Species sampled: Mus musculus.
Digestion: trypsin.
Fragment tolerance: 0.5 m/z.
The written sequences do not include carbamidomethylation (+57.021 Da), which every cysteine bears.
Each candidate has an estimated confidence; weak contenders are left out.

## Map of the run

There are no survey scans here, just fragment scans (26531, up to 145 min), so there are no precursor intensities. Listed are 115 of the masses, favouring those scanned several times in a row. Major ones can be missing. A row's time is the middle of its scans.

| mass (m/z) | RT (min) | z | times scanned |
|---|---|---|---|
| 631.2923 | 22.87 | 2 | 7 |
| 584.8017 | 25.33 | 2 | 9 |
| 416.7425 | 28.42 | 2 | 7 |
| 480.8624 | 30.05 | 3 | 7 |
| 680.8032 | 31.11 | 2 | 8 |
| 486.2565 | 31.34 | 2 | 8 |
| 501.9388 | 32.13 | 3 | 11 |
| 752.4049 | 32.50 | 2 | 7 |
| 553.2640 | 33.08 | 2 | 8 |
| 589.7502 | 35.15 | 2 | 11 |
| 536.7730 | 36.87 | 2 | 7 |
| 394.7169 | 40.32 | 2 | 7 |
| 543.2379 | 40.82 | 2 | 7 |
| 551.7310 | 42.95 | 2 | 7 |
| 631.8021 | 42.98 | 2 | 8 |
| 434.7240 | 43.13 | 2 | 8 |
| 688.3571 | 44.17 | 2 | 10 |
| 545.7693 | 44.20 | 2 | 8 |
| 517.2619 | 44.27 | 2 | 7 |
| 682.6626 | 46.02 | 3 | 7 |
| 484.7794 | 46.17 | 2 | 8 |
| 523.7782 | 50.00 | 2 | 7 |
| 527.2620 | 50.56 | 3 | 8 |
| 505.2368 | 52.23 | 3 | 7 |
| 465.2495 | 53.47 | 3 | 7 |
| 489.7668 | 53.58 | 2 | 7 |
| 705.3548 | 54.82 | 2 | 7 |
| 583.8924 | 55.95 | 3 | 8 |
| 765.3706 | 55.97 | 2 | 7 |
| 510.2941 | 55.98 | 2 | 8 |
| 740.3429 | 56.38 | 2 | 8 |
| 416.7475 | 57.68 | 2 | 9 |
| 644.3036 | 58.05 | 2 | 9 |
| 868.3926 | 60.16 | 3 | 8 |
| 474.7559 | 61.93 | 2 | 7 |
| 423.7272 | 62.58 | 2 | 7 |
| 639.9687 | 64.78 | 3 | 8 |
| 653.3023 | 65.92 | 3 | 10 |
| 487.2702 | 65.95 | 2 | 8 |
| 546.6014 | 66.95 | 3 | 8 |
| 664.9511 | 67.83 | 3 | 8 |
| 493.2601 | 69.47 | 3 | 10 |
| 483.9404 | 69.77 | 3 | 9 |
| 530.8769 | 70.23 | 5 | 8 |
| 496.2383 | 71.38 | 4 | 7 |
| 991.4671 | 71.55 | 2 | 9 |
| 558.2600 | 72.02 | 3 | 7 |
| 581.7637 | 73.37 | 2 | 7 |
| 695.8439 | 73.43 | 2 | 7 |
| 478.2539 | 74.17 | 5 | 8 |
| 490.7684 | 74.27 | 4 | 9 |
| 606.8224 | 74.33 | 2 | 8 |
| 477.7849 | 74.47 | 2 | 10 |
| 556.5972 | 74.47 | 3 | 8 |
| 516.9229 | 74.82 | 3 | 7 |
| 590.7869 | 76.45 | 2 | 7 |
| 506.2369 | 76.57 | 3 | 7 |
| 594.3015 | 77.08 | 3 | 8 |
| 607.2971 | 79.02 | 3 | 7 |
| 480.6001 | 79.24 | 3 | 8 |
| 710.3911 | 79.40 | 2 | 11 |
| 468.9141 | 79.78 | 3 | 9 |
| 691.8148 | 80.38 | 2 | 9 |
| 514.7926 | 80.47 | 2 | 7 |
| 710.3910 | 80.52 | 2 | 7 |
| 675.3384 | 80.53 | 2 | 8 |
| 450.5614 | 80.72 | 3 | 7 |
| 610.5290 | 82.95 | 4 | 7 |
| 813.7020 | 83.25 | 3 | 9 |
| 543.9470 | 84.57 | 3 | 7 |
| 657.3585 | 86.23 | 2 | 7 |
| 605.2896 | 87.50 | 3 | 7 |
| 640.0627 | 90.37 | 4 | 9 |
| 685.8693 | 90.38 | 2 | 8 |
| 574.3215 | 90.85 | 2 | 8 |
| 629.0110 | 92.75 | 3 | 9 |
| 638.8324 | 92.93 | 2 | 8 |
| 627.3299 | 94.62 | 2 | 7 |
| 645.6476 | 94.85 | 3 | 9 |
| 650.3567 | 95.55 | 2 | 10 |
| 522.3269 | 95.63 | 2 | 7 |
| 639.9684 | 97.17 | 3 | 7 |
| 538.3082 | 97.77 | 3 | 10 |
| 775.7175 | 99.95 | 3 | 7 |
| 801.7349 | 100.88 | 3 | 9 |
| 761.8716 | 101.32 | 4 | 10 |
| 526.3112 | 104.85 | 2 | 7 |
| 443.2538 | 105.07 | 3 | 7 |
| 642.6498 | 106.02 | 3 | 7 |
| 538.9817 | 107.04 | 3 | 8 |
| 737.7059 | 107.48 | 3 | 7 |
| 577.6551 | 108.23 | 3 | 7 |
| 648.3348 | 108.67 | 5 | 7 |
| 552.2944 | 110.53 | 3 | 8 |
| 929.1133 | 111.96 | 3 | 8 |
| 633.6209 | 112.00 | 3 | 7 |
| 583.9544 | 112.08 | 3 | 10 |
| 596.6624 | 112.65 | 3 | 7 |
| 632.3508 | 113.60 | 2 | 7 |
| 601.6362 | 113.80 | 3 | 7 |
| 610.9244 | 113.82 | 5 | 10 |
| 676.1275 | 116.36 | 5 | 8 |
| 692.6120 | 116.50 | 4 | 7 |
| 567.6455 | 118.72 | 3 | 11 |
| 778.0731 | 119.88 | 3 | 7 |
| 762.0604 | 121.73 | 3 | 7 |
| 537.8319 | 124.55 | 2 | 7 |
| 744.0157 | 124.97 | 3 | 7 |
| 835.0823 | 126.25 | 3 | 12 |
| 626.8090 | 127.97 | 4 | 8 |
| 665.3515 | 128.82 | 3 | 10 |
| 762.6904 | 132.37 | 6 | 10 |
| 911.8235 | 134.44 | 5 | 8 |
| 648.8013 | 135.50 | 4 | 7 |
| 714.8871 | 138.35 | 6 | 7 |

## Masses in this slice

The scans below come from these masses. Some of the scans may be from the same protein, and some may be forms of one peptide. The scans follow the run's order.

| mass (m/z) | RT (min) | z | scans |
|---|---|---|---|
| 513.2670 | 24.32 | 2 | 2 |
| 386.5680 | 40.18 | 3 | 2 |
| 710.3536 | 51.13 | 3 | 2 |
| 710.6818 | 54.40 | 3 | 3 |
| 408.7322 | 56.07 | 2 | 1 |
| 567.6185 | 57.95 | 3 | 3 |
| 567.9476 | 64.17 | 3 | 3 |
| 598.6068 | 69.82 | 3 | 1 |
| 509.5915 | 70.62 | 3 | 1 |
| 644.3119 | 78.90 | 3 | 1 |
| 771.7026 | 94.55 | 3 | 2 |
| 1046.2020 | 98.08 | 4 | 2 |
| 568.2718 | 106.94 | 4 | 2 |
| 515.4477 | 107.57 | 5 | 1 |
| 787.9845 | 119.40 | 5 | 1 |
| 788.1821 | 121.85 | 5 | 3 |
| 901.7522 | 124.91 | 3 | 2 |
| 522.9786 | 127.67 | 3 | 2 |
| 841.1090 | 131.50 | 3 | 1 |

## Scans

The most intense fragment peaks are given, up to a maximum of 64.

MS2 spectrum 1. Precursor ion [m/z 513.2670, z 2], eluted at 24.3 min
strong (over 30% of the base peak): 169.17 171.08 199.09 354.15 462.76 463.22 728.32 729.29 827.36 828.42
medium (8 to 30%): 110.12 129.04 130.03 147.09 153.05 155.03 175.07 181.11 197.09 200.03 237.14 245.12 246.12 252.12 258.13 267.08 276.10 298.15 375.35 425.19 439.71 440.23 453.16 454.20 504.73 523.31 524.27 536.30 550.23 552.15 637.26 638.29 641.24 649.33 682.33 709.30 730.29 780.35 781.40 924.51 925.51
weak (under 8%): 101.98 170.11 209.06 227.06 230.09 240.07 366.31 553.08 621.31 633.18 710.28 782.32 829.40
ID: TPVSEHLDK (prob. 0.99)
Protein: Alpha-N-acetylgalactosaminide alpha-2,6-sialyltransferase 1 (St6galnac1, Q9QZ39)
Identified fragments:
y6: 728.32
y7: 827.36
a2: 171.08
y6+i: 729.29
y8^2: 462.76
y7+i: 828.42
b2: 199.09
y1-H2O: 129.04
imm(H): 110.12
b3: 298.15
y5: 641.24
y8: 924.51
y1: 147.09
b2-H2O: 181.11
y8+i: 925.51
y2-NH3: 245.12
b6-H2O: 633.18

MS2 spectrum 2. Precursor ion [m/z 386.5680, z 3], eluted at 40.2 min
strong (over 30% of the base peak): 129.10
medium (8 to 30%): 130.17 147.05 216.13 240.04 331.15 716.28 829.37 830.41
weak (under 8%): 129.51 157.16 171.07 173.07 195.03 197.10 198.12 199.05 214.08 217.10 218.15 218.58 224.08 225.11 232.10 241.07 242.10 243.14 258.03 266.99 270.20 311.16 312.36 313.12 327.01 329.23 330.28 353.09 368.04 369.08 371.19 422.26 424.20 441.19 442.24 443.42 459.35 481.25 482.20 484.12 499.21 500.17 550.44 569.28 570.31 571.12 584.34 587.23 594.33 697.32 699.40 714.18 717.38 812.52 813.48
ID: ISKLEQQLAK (prob. 0.98)
Protein: Coronin-1C (Coro1c, Q9WUM4)
Identified fragments:
y1-H2O: 129.10
y1: 147.05
y7: 829.37
y3: 331.15
y6: 716.28
y2: 218.15
b3: 329.23
y4: 459.35
a2: 173.07
y5: 587.23
y6+i: 717.38
b6: 699.40

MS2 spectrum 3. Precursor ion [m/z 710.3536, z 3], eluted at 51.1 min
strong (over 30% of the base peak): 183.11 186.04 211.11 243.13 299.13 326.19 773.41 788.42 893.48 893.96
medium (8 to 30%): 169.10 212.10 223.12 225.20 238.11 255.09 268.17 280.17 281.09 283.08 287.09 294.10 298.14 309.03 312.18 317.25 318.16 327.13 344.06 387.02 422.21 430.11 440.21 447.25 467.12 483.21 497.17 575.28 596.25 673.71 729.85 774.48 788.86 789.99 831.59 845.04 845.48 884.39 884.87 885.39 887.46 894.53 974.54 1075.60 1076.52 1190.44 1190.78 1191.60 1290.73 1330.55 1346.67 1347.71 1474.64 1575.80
ID: ANGTPITQGVDTSNPTKEGNK (prob. 0.99)
Protein: Ig lambda-2 chain C region (Iglc2, P01844)
Identified fragments:
y17^2: 893.48
b2: 186.04
y7: 773.41
b4-H2O: 326.19
y15^2: 788.42
b3: 243.13
b2-NH3: 169.10
y13: 1346.67
y15: 1575.80
y3: 318.16
y11^2 or y17^3: 596.25
y13+i: 1347.71
y7+i: 774.48
b3-H2O: 225.20
y10: 1075.60
y16^2: 845.04
y11: 1190.44
y13^2: 673.71
y5: 575.28
y4: 447.25
b4: 344.06
y14: 1474.64
y10+i: 1076.52
y9: 974.54
y8: 887.46

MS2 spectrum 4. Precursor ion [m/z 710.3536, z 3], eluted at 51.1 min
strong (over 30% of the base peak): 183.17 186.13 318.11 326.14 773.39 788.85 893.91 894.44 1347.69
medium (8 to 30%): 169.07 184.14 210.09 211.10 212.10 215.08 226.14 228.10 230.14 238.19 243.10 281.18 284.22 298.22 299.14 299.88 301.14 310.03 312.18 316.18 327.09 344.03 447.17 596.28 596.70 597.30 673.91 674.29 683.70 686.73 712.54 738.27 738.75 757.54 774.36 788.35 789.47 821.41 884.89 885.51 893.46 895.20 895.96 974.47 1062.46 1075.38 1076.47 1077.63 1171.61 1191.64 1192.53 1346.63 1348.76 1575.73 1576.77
The same precursor as scan 3 and at about the same time. Shared peaks include scan 3's y7, y9, y10, y13, y13^2, y15, y15^2 and y17^2.
ID: ANGTPITQGVDTSNPTKEGNK (prob. 0.99)
Protein: Ig lambda-2 chain C region (Iglc2, P01844)
Identified fragments:
y17^2: 893.91
y7: 773.39
y15^2: 788.85
b4-H2O: 326.14
b2: 186.13
y3: 318.11
y7+i: 774.36
b3: 243.10
y9: 974.47
y13^2: 673.91
b2-NH3: 169.07
a4: 316.18
y13: 1346.63
a3: 215.08
y14^2: 738.27
b4: 344.03
y11^2 or y17^3: 596.28
y15: 1575.73
y4: 447.17
y10: 1075.38
y3-NH3: 301.14
y20^3: 686.73

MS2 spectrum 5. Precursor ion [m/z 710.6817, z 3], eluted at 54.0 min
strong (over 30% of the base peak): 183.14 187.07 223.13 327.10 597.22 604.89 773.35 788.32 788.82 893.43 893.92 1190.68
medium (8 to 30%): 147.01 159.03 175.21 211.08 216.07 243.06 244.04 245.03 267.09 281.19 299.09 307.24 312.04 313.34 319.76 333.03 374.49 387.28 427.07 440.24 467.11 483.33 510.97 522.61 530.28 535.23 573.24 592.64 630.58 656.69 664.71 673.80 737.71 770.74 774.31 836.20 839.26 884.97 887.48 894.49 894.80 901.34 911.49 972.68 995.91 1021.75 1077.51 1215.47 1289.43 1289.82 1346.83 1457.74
Compared with scan 3, this peptide measures about 0.98 Da heavier. The peaks in common include scan 3's y7, y8, y11, y13, y13^2, y15^2 and y17^2.
ID: AN[+0.9840]GTPITQGVDTSNPTKEGNK (prob. 0.98)
Protein: Ig lambda-2 chain C region (Iglc2, P01844)
Identified fragments:
y17^2: 893.43
y11: 1190.68
y15^2: 788.32
y7: 773.35
b2: 187.07
b4-H2O: 327.10
b3: 244.04
y13: 1346.83
a2: 159.03
y13^2: 673.80
y7^2: 387.28
y14^2: 737.71
y19^2: 972.68
y7+i: 774.31
y8: 887.48
y1: 147.01
y2-H2O: 243.06
y12: 1289.82
a3: 216.07

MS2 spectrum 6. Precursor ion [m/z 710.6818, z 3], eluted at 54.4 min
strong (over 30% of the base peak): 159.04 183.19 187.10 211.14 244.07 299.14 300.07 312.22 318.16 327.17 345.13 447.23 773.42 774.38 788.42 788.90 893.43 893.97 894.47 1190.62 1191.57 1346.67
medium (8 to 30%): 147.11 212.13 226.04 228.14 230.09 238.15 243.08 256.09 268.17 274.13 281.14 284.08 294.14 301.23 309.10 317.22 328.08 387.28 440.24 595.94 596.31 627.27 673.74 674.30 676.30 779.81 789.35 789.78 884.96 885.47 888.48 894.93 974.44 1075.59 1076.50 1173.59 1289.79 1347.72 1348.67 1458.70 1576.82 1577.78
Same precursor as scan 5 and at about the same time. The peaks in common include scan 5's y7, y7^2, y11, y12, y13, y13^2, y15^2 and y17^2.
ID: AN[+0.9840]GTPITQGVDTSNPTKEGNK (prob. 0.99)
Protein: Ig lambda-2 chain C region (Iglc2, P01844)
Identified fragments:
y7: 773.42
b2: 187.10
y17^2: 893.43
b3: 244.07
b4-H2O: 327.17
y15^2: 788.42
y11: 1190.62
a2: 159.04
b4: 345.13
y13: 1346.67
y11+i: 1191.57
y7+i: 774.38
y4: 447.23
y3: 318.16
y13+i: 1347.72
y10: 1075.59
y2-H2O: 243.08
y9: 974.44
y13^2: 673.74
y11^2: 595.94
y1: 147.11
y6: 676.30
y12: 1289.79
b3-H2O: 226.04
y7^2: 387.28
y11-NH3: 1173.59

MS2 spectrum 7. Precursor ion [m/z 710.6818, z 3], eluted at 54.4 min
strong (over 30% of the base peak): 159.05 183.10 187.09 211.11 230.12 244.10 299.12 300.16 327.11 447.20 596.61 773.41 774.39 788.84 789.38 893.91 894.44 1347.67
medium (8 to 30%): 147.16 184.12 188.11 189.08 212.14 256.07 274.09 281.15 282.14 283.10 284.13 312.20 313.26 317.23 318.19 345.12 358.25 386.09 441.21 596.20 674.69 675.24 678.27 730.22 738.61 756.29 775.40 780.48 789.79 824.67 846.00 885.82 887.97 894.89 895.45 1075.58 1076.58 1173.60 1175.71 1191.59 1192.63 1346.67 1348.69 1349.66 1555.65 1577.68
Same precursor as scan 6 and at about the same time. The peaks in common include that scan's y1, y3, y4, y7, y10, y13, y15^2 and y17^2.
ID: AN[+0.9840]GTPITQGVDTSNPTKEGNK (prob. 0.70); ANGTPITQGVDTSN[+0.9840]PTKEGNK (prob. 0.25)
Protein: Ig lambda-2 chain C region (Iglc2, P01844)
Identified fragments (top candidate):
b2: 187.09
y17^2: 893.91
y7: 773.41
y15^2: 788.84
b3: 244.10
b4-H2O: 327.11
a2: 159.05
y4: 447.20
y3: 318.19
y10: 1075.58
a4: 317.23
b4: 345.12
y17^3 or y11^2: 596.20
y13: 1346.67
y1: 147.16
b16: 1555.65

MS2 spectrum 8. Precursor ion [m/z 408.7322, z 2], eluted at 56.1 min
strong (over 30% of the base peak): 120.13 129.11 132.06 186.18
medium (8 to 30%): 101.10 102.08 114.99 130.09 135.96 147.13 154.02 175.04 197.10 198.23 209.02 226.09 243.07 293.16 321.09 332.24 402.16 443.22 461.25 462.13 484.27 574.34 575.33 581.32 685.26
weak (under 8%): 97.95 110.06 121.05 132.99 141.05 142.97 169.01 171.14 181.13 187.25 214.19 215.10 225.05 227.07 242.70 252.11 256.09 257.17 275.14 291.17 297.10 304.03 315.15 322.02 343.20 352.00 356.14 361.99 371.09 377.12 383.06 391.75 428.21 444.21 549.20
ID: KGGIEGGAK (prob. 0.98)
Protein: UPF0415 protein C7orf25 homolog (Q91WD4)
Identified fragments:
y1-H2O: 129.11
b2: 186.18
y1: 147.13
b3-NH3: 226.09
y4: 332.24
y6: 574.34
b3: 243.07
b7-H2O: 581.32
y5: 461.25
a1: 101.10
y5-H2O: 443.22
y5+i: 462.13
y3: 275.14
y4-NH3: 315.15
b3-H2O: 225.05
y3-H2O: 257.17
a3: 215.10
b2-NH3: 169.01

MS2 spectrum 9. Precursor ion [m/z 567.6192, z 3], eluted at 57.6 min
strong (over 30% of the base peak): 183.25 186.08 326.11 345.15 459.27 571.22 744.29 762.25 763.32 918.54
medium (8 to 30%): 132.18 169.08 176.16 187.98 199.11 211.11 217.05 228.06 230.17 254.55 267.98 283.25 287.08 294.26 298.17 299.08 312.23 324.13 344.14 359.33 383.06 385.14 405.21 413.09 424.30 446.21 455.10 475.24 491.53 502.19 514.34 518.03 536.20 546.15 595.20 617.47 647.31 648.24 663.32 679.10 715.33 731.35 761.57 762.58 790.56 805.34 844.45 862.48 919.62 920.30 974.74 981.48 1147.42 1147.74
Compared with scan 3, this peptide measures about 428.20 Da lighter. Recurring here: that scan's b2 and b4. Moved by the same mass: that scan's y7 to 345.15 (y3 here), y8 to 459.27 (y4 here), y9 to 546.15 (y5 here), y10 to 647.31 (y6 here), y11 to 762.25 (y7 here).
ID: ANGTPITQGVDTSNPTK (prob. 0.99)
Protein: Ig lambda-2 chain C region (Iglc2, P01844) (or a close relative)
Identified fragments:
y7: 762.25
y3: 345.15
b4-H2O: 326.11
y9: 918.54
b2: 186.08
y4: 459.27
b2-NH3: 169.08
b4: 344.14
y11: 1147.74
b6-H2O: 536.20
y5: 546.15
y6: 647.31
b14^2 or y13^2: 679.10
y2-H2O or y4^2: 230.17
y9+i: 919.62
y6^2: 324.13

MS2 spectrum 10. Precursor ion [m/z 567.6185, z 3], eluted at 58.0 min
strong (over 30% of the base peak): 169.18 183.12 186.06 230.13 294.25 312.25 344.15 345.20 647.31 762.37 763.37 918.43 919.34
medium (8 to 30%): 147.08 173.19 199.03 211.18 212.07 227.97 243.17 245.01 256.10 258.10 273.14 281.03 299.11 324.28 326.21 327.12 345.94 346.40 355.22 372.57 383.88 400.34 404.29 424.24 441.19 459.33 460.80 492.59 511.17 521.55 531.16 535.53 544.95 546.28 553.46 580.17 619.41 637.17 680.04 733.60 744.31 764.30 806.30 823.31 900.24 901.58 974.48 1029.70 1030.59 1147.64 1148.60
Same precursor as scan 9 and at about the same time. The peaks in common include that scan's y3, y4, y5, y6, y6^2, y7, y9 and y11.
ID: ANGTPITQGVDTSNPTK (prob. 0.99)
Protein: Ig lambda-2 chain C region (Iglc2, P01844) (or a close relative)
Identified fragments:
y7: 762.37
y3: 345.20
y9: 918.43
y6: 647.31
y9+i: 919.34
b2: 186.06
b4: 344.15
y4^2 or y2-H2O: 230.13
b4-H2O: 326.21
y5: 546.28
y1: 147.08
y6^2: 324.28
y11: 1147.64
y4: 459.33
y7-H2O: 744.31
y3^2: 173.19
b3: 243.17
b5: 441.19
y11+i: 1148.60

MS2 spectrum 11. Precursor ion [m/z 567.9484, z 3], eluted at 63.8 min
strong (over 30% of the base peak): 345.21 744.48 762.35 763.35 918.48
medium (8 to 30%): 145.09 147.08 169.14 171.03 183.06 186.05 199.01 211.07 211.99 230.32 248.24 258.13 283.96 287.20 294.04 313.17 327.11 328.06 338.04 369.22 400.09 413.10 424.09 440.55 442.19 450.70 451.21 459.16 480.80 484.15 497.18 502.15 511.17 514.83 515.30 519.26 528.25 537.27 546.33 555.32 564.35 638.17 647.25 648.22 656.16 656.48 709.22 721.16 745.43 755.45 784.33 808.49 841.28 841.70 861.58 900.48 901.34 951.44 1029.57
ID: AN[+0.9840]GTPITQGVDTSNPTK (prob. 0.30); something else (prob. 0.70)
Protein: Ig lambda-2 chain C region (Iglc2, P01844) (or a close relative), if the peptide is right
Identified fragments:
y7: 762.35
y3: 345.21
y7+i: 763.35
y9: 918.48
b4-H2O: 327.11
b5: 442.19
y5: 546.33
y6: 647.25
y2: 248.24
y8: 861.58
b11^2 or y5-H2O: 528.25
y4^2: 230.32
b6: 555.32
y1: 147.08
b8: 784.33
b6-H2O: 537.27

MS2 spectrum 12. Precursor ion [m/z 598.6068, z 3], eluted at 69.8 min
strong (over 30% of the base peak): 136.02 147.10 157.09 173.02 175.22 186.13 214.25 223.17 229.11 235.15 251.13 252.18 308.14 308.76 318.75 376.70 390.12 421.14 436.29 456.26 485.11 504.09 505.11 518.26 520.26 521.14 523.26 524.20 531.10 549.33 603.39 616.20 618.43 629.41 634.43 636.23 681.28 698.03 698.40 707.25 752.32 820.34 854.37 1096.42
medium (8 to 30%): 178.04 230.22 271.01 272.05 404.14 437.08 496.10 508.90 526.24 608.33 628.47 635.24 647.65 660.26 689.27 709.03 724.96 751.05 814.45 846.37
ID: no peptide assigned

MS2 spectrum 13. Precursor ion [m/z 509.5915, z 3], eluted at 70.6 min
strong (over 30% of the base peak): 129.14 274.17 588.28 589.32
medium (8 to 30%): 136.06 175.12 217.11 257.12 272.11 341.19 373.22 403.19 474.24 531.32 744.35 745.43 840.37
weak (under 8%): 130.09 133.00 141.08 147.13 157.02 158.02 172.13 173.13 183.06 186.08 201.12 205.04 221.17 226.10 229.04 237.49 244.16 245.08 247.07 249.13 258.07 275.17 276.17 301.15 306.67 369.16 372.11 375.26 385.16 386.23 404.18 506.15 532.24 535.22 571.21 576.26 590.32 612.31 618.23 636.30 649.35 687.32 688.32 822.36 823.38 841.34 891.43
ID: DKQYTFGVGGAEVR (prob. 0.99)
Protein: C-reactive protein (Crp, P14847)
Identified fragments:
y6: 588.28
y6+i: 589.32
y2: 274.17
y5: 531.32
y8: 744.35
y3: 403.19
imm(Y): 136.06
y1: 175.12
y4: 474.24
y2-NH3: 257.12
y8+i: 745.43
b7: 840.37
y5+i: 532.24
b2: 244.16
b2-H2O: 226.10
y7: 687.32
b7-H2O: 822.36
y3+i: 404.18
b3: 372.11
y3-H2O: 385.16
b5: 636.30
b4: 535.22
y9: 891.43

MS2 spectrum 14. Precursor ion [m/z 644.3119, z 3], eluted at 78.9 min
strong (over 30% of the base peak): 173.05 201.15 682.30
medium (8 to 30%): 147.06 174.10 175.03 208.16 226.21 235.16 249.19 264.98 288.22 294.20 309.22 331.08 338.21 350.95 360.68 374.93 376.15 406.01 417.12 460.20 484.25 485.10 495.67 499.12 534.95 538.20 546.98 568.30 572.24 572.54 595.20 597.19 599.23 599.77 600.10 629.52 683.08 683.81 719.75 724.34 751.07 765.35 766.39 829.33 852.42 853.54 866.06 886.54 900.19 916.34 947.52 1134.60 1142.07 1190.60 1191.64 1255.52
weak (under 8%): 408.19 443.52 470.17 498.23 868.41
ID: SLSSSSQGPALSM[+15.9949]SGSLYR (prob. 0.99)
Protein: Keratin, type I cytoskeletal 20 (Krt20, Q9D312) (or a close relative)
Identified fragments:
a2: 173.05
b2: 201.15
y6: 682.30
y11^2: 599.23
y8: 916.34
y1: 175.03
b3: 288.22
y3^2: 226.21
y5: 595.20
y2: 338.21
y7: 829.33
y4: 538.20
y17^2: 866.06

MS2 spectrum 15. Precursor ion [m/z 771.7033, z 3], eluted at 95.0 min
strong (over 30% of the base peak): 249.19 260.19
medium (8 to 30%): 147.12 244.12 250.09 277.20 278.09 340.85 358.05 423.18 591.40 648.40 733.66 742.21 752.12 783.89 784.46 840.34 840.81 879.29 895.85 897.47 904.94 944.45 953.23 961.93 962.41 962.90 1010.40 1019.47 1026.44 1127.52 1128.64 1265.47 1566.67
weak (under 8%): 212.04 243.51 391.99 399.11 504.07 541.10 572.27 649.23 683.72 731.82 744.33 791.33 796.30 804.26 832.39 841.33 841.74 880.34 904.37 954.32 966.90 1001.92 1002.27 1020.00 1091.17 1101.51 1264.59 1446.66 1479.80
ID: LYNN[+0.9840]QISNTHTFCAGPAYLK (prob. 0.45); LYN[+0.9840]NQISNTHTFCAGPAYLK (prob. 0.35); LYNNQ[+0.9840]ISNTHTFCAGPAYLK (prob. 0.10)
Protein: Carboxypeptidase N subunit 2 (Cpn2, Q9DBB9)
Identified fragments (top candidate):
a2: 249.19
y2: 260.19
y10: 1127.52
y14^2: 783.89
y15^2: 840.81
y14: 1566.67
y17^2: 962.41
y8: 879.29
y18-NH3^2 or y18-H2O^2: 1010.40
y3: 423.18
y10+i: 1128.64
y18^2: 1019.47
y1: 147.12
y6: 648.40
b2: 277.20
y16-NH3^2 or y16-H2O^2: 895.85
y9: 1026.44
y16^2: 904.94
y5: 591.40
y3^2: 212.04
y11: 1264.59
y6+i: 649.23
y13: 1479.80
y8+i: 880.34

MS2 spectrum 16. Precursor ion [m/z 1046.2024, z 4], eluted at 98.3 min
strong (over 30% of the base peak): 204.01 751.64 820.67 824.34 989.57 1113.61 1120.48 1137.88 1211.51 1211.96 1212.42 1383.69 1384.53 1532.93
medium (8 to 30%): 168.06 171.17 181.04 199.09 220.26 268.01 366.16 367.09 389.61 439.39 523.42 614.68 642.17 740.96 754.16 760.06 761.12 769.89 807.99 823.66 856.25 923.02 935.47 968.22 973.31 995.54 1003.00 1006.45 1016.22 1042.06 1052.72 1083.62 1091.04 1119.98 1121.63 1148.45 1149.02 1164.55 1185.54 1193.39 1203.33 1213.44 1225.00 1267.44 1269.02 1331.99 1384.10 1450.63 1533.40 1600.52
ID: no peptide assigned

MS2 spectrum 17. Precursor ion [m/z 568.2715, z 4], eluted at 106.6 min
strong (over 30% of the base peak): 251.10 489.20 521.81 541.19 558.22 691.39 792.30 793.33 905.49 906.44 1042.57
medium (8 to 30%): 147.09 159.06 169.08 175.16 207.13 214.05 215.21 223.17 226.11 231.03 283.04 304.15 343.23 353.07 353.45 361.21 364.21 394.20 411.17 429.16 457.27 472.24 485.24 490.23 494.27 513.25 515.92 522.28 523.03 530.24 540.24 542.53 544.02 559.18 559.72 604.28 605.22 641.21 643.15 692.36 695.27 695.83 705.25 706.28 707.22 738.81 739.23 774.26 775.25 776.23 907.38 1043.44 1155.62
ID: EGNKFM[+15.9949]ASSFLHLTSDQWR (prob. 0.99)
Protein: Ig lambda-2 chain C region (Iglc2, P01844)
Identified fragments:
y6: 792.30
b10^2: 558.22
y7: 905.49
y6+i: 793.33
y7+i: 906.44
y8^2: 521.81
y3: 489.20
y5: 691.39
y8: 1042.57
y8+i: 1043.44
b4-H2O: 411.17
y2: 361.21
y3+i: 490.23
y1: 175.16
b2-H2O: 169.08
y9: 1155.62
y12^2: 738.81
y3-NH3: 472.24
y4: 604.28
y2-H2O: 343.23
b4: 429.16
y5+i: 692.36

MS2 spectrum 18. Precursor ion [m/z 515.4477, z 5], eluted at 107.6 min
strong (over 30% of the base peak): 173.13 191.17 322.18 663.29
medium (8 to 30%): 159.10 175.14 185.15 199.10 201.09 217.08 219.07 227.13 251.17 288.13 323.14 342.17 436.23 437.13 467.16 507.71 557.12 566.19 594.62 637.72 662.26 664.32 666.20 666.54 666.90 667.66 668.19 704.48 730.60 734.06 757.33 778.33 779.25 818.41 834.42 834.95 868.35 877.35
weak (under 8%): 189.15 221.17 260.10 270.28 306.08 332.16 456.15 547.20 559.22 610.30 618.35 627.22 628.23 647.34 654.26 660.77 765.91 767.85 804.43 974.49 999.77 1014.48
ID: GTFASLSELHCDKLHVDPEN[+0.9840]FR (prob. 0.98)
Protein: Hemoglobin subunit beta-1 (Hbb-b1, P02088) (or a close relative)
Identified fragments:
y2: 322.18
y5: 663.29
b2: 159.10
b3-H2O: 288.13
y3: 437.13
y7: 877.35
y3^2: 219.07
y6: 778.33
y16^3: 666.54
y13^2: 834.42
y1: 175.14
y4: 566.19
y14^3: 594.62
y6+i: 779.25
a5: 436.23
y8^2: 507.71
y5^2: 332.16
y8: 1014.48
y12^2: 765.91
b6-H2O: 559.22
y10^2: 628.23
b3: 306.08

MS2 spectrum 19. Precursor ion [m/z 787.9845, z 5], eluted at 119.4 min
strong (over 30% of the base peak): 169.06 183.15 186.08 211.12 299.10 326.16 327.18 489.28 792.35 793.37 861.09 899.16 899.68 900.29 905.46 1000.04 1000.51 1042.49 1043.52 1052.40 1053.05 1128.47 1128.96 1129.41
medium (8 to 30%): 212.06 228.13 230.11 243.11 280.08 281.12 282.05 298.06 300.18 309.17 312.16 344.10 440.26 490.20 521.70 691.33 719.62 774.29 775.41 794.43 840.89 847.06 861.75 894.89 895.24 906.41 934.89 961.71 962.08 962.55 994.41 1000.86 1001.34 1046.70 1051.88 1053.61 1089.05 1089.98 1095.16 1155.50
Compared with scan 3, the neutral mass is about 1806.85 Da heavier. Shared peaks include scan 3's b2, b3 and b4.
ID: ANGTPITQGVDTSNPTKEGNKFMASSFLHLTSDQWR (prob. 0.99)
Protein: Ig lambda-2 chain C region (Iglc2, P01844)
Identified fragments:
y23^3: 899.16
y30^3: 1128.47
y6: 792.35
y7: 905.46
b2: 186.08
y6+i: 793.37
y22^3: 861.09
y26^3: 1000.04
y8: 1042.49
y3: 489.28
b2-NH3: 169.06
b4-H2O: 326.16
b3: 243.11
b4: 344.10
y28^3: 1051.88
y25^3: 961.71
b19^2: 934.89
y5: 691.33
y3+i: 490.20
y6-H2O or y13^2: 774.29
y9 or b12: 1155.50
y8^2: 521.70

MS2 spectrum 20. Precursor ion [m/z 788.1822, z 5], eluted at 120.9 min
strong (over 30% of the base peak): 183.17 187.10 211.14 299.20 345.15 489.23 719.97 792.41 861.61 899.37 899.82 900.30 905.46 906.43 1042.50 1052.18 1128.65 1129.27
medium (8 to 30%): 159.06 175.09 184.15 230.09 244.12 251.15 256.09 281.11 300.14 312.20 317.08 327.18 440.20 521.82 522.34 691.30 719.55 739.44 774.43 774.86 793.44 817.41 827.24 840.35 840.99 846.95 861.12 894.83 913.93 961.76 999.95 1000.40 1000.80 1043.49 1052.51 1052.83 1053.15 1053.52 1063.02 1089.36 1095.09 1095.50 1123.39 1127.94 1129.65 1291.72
Compared with scan 19, the neutral mass is about 0.99 Da heavier. Recurring here: scan 19's y6, y7, y8, y8^2, y22^3, y25^3, y26^3 and y28^3.
ID: AN[+0.9840]GTPITQGVDTSNPTKEGNKFMASSFLHLTSDQWR (prob. 0.95)
Protein: Ig lambda-2 chain C region (Iglc2, P01844)
Identified fragments:
y30^3 or a12: 1128.65
y6: 792.41
b2: 187.10
y7: 905.46
y8: 1042.50
y28^3: 1052.18
y3: 489.23
b4: 345.15
b4-H2O: 327.18
b3: 244.12
imm(W): 159.06
y8+i: 1043.49
y6+i: 793.44
y22^3: 861.12
y8^2: 521.82
y13^2 or y6-H2O: 774.43
y26^3: 999.95
y18^2: 1063.02
y5: 691.30
y1: 175.09
y25^3: 961.76

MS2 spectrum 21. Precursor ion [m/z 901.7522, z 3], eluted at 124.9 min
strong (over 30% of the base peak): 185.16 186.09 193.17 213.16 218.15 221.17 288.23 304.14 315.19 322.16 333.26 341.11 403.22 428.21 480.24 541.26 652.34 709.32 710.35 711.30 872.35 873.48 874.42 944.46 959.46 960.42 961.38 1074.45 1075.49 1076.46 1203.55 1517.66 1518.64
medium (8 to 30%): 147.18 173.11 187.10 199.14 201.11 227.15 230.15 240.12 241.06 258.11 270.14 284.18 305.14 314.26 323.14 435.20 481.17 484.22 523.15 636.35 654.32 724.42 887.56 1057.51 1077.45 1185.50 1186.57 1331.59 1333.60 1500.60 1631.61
ID: GYTVGPDASIILGQEQDSYGGDFDAK (prob. 0.99)
Protein: C-reactive protein (Crp, P14847)
Identified fragments:
y7: 709.32
b3-H2O: 304.14
y2: 218.15
b3: 322.16
b2: 221.17
y4: 480.24
a2: 193.17
y10: 1074.45
y9: 959.46
y8: 872.35
b4-H2O: 403.22
y3: 333.26
y6: 652.34
y10-NH3 or b11-NH3: 1057.51
y2-NH3: 201.11
y11-NH3: 1185.50
y1: 147.18
y12: 1331.59

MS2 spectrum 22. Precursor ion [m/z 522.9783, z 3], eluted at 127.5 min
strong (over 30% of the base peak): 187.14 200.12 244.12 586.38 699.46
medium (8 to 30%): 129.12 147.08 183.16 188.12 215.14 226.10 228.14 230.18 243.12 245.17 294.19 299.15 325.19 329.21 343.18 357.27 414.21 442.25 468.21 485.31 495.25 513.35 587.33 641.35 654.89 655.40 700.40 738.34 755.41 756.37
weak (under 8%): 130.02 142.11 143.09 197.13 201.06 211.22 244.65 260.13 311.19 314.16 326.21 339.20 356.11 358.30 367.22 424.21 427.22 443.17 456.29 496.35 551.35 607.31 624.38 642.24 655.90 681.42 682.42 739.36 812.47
ID: TLNLAQNLLTQLPK (prob. 0.99)
Protein: Carboxypeptidase N subunit 2 (Cpn2, Q9DBB9)
Identified fragments:
y2: 244.12
a2: 187.14
y5: 586.38
y6: 699.46
b3: 329.21
b2: 215.14
y6+i: 700.40
y3: 357.27
y5+i: 587.33
b4: 442.25
y1-H2O: 129.12
b7: 755.41
y1: 147.08
y4: 485.31
b5-H2O: 495.25
b5: 513.35
b6: 641.35
y4^2: 243.12
b7+i: 756.37
y6-H2O: 681.42
b2-H2O: 197.13
y3-H2O: 339.20
y7: 812.47
y3+i: 358.30
b6-NH3: 624.38
b3-H2O: 311.19
b4-H2O: 424.21
b4+i: 443.17
b6+i: 642.24

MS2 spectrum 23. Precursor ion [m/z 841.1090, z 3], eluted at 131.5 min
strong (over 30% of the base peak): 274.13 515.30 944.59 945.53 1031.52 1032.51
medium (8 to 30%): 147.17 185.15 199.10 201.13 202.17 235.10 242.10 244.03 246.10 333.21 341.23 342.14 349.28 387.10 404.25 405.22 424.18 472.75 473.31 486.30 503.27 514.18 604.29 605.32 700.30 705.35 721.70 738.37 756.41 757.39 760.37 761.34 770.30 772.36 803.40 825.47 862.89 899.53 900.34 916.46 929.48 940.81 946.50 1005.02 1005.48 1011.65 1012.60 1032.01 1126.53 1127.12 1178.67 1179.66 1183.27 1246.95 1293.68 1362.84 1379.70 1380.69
ID: ENKATLVCLISNFSPSGVTVAWK (prob. 0.99)
Protein: Ig lambda-2 chain C region (Iglc2, P01844) (or a close relative)
Identified fragments:
y9: 944.59
y10: 1031.52
b9^2: 515.30
y5: 604.29
y3: 404.25
b8: 916.46
y7: 760.37
y2: 333.21
y11: 1178.67
y9^2: 472.75
y13: 1379.70
b7: 756.41
y11+i: 1179.66
y4-NH3: 486.30
y4: 503.27
y7+i: 761.34
b2: 244.03
y15^2: 803.40
y1: 147.17
y5+i: 605.32

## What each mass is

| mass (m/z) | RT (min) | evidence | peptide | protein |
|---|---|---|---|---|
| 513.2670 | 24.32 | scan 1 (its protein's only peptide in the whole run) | TPVSEHLDK | St6galnac1 (rests on one peptide) |
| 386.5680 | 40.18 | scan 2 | ISKLEQQLAK | Coro1c |
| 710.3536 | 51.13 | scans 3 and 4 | ANGTPITQGVDTSNPTKEGNK | Iglc2 |
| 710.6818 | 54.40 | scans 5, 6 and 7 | AN[+0.9840]GTPITQGVDTSNPTKEGNK | Iglc2 |
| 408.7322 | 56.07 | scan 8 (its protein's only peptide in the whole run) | KGGIEGGAK | UPF0415 protein C7orf25 homolog (Q91WD4) (rests on one peptide) |
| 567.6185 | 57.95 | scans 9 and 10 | ANGTPITQGVDTSNPTK | Iglc2 (or a close relative) |
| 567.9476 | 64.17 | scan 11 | AN[+0.9840]GTPITQGVDTSNPTK (only a guess) | Iglc2 (or a close relative), if the peptide is right |
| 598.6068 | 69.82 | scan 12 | unknown | - |
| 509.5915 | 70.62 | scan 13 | DKQYTFGVGGAEVR | Crp |
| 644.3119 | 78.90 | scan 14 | SLSSSSQGPALSM[+15.9949]SGSLYR | Krt20 (or a close relative) |
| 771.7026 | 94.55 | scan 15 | LYNN[+0.9840]QISNTHTFCAGPAYLK (site uncertain) | Cpn2 |
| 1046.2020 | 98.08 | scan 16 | unknown | - |
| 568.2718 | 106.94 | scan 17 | EGNKFM[+15.9949]ASSFLHLTSDQWR | Iglc2 |
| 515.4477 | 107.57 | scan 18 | GTFASLSELHCDKLHVDPEN[+0.9840]FR | Hbb-b1 (or a close relative) |
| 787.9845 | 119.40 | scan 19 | ANGTPITQGVDTSNPTKEGNKFMASSFLHLTSDQWR | Iglc2 |
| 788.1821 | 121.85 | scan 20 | AN[+0.9840]GTPITQGVDTSNPTKEGNKFMASSFLHLTSDQWR | Iglc2 |
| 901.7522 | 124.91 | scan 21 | GYTVGPDASIILGQEQDSYGGDFDAK | Crp |
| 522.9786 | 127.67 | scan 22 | TLNLAQNLLTQLPK | Cpn2 |
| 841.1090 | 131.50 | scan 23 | ENKATLVCLISNFSPSGVTVAWK | Iglc2 (or a close relative) |

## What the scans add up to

- Scans 3, 4, 5, 6, 7, 9, 10, 17, 19, 20 and 23: 5 peptides of Ig lambda-2 chain C region (Iglc2, P01844). These scans cover residues 20-78 of its 104 residues. 2 of the peptides could also come from a close relative. Scan 11 may belong here too.
- Scans 13 and 21: 2 peptides of C-reactive protein (Crp, P14847). These scans cover residues 89-102 and 143-168 of its 225 residues.
- Scans 15 and 22: 2 peptides of Carboxypeptidase N subunit 2 (Cpn2, Q9DBB9). These scans cover residues 173-186 and 412-431 of its 547 residues.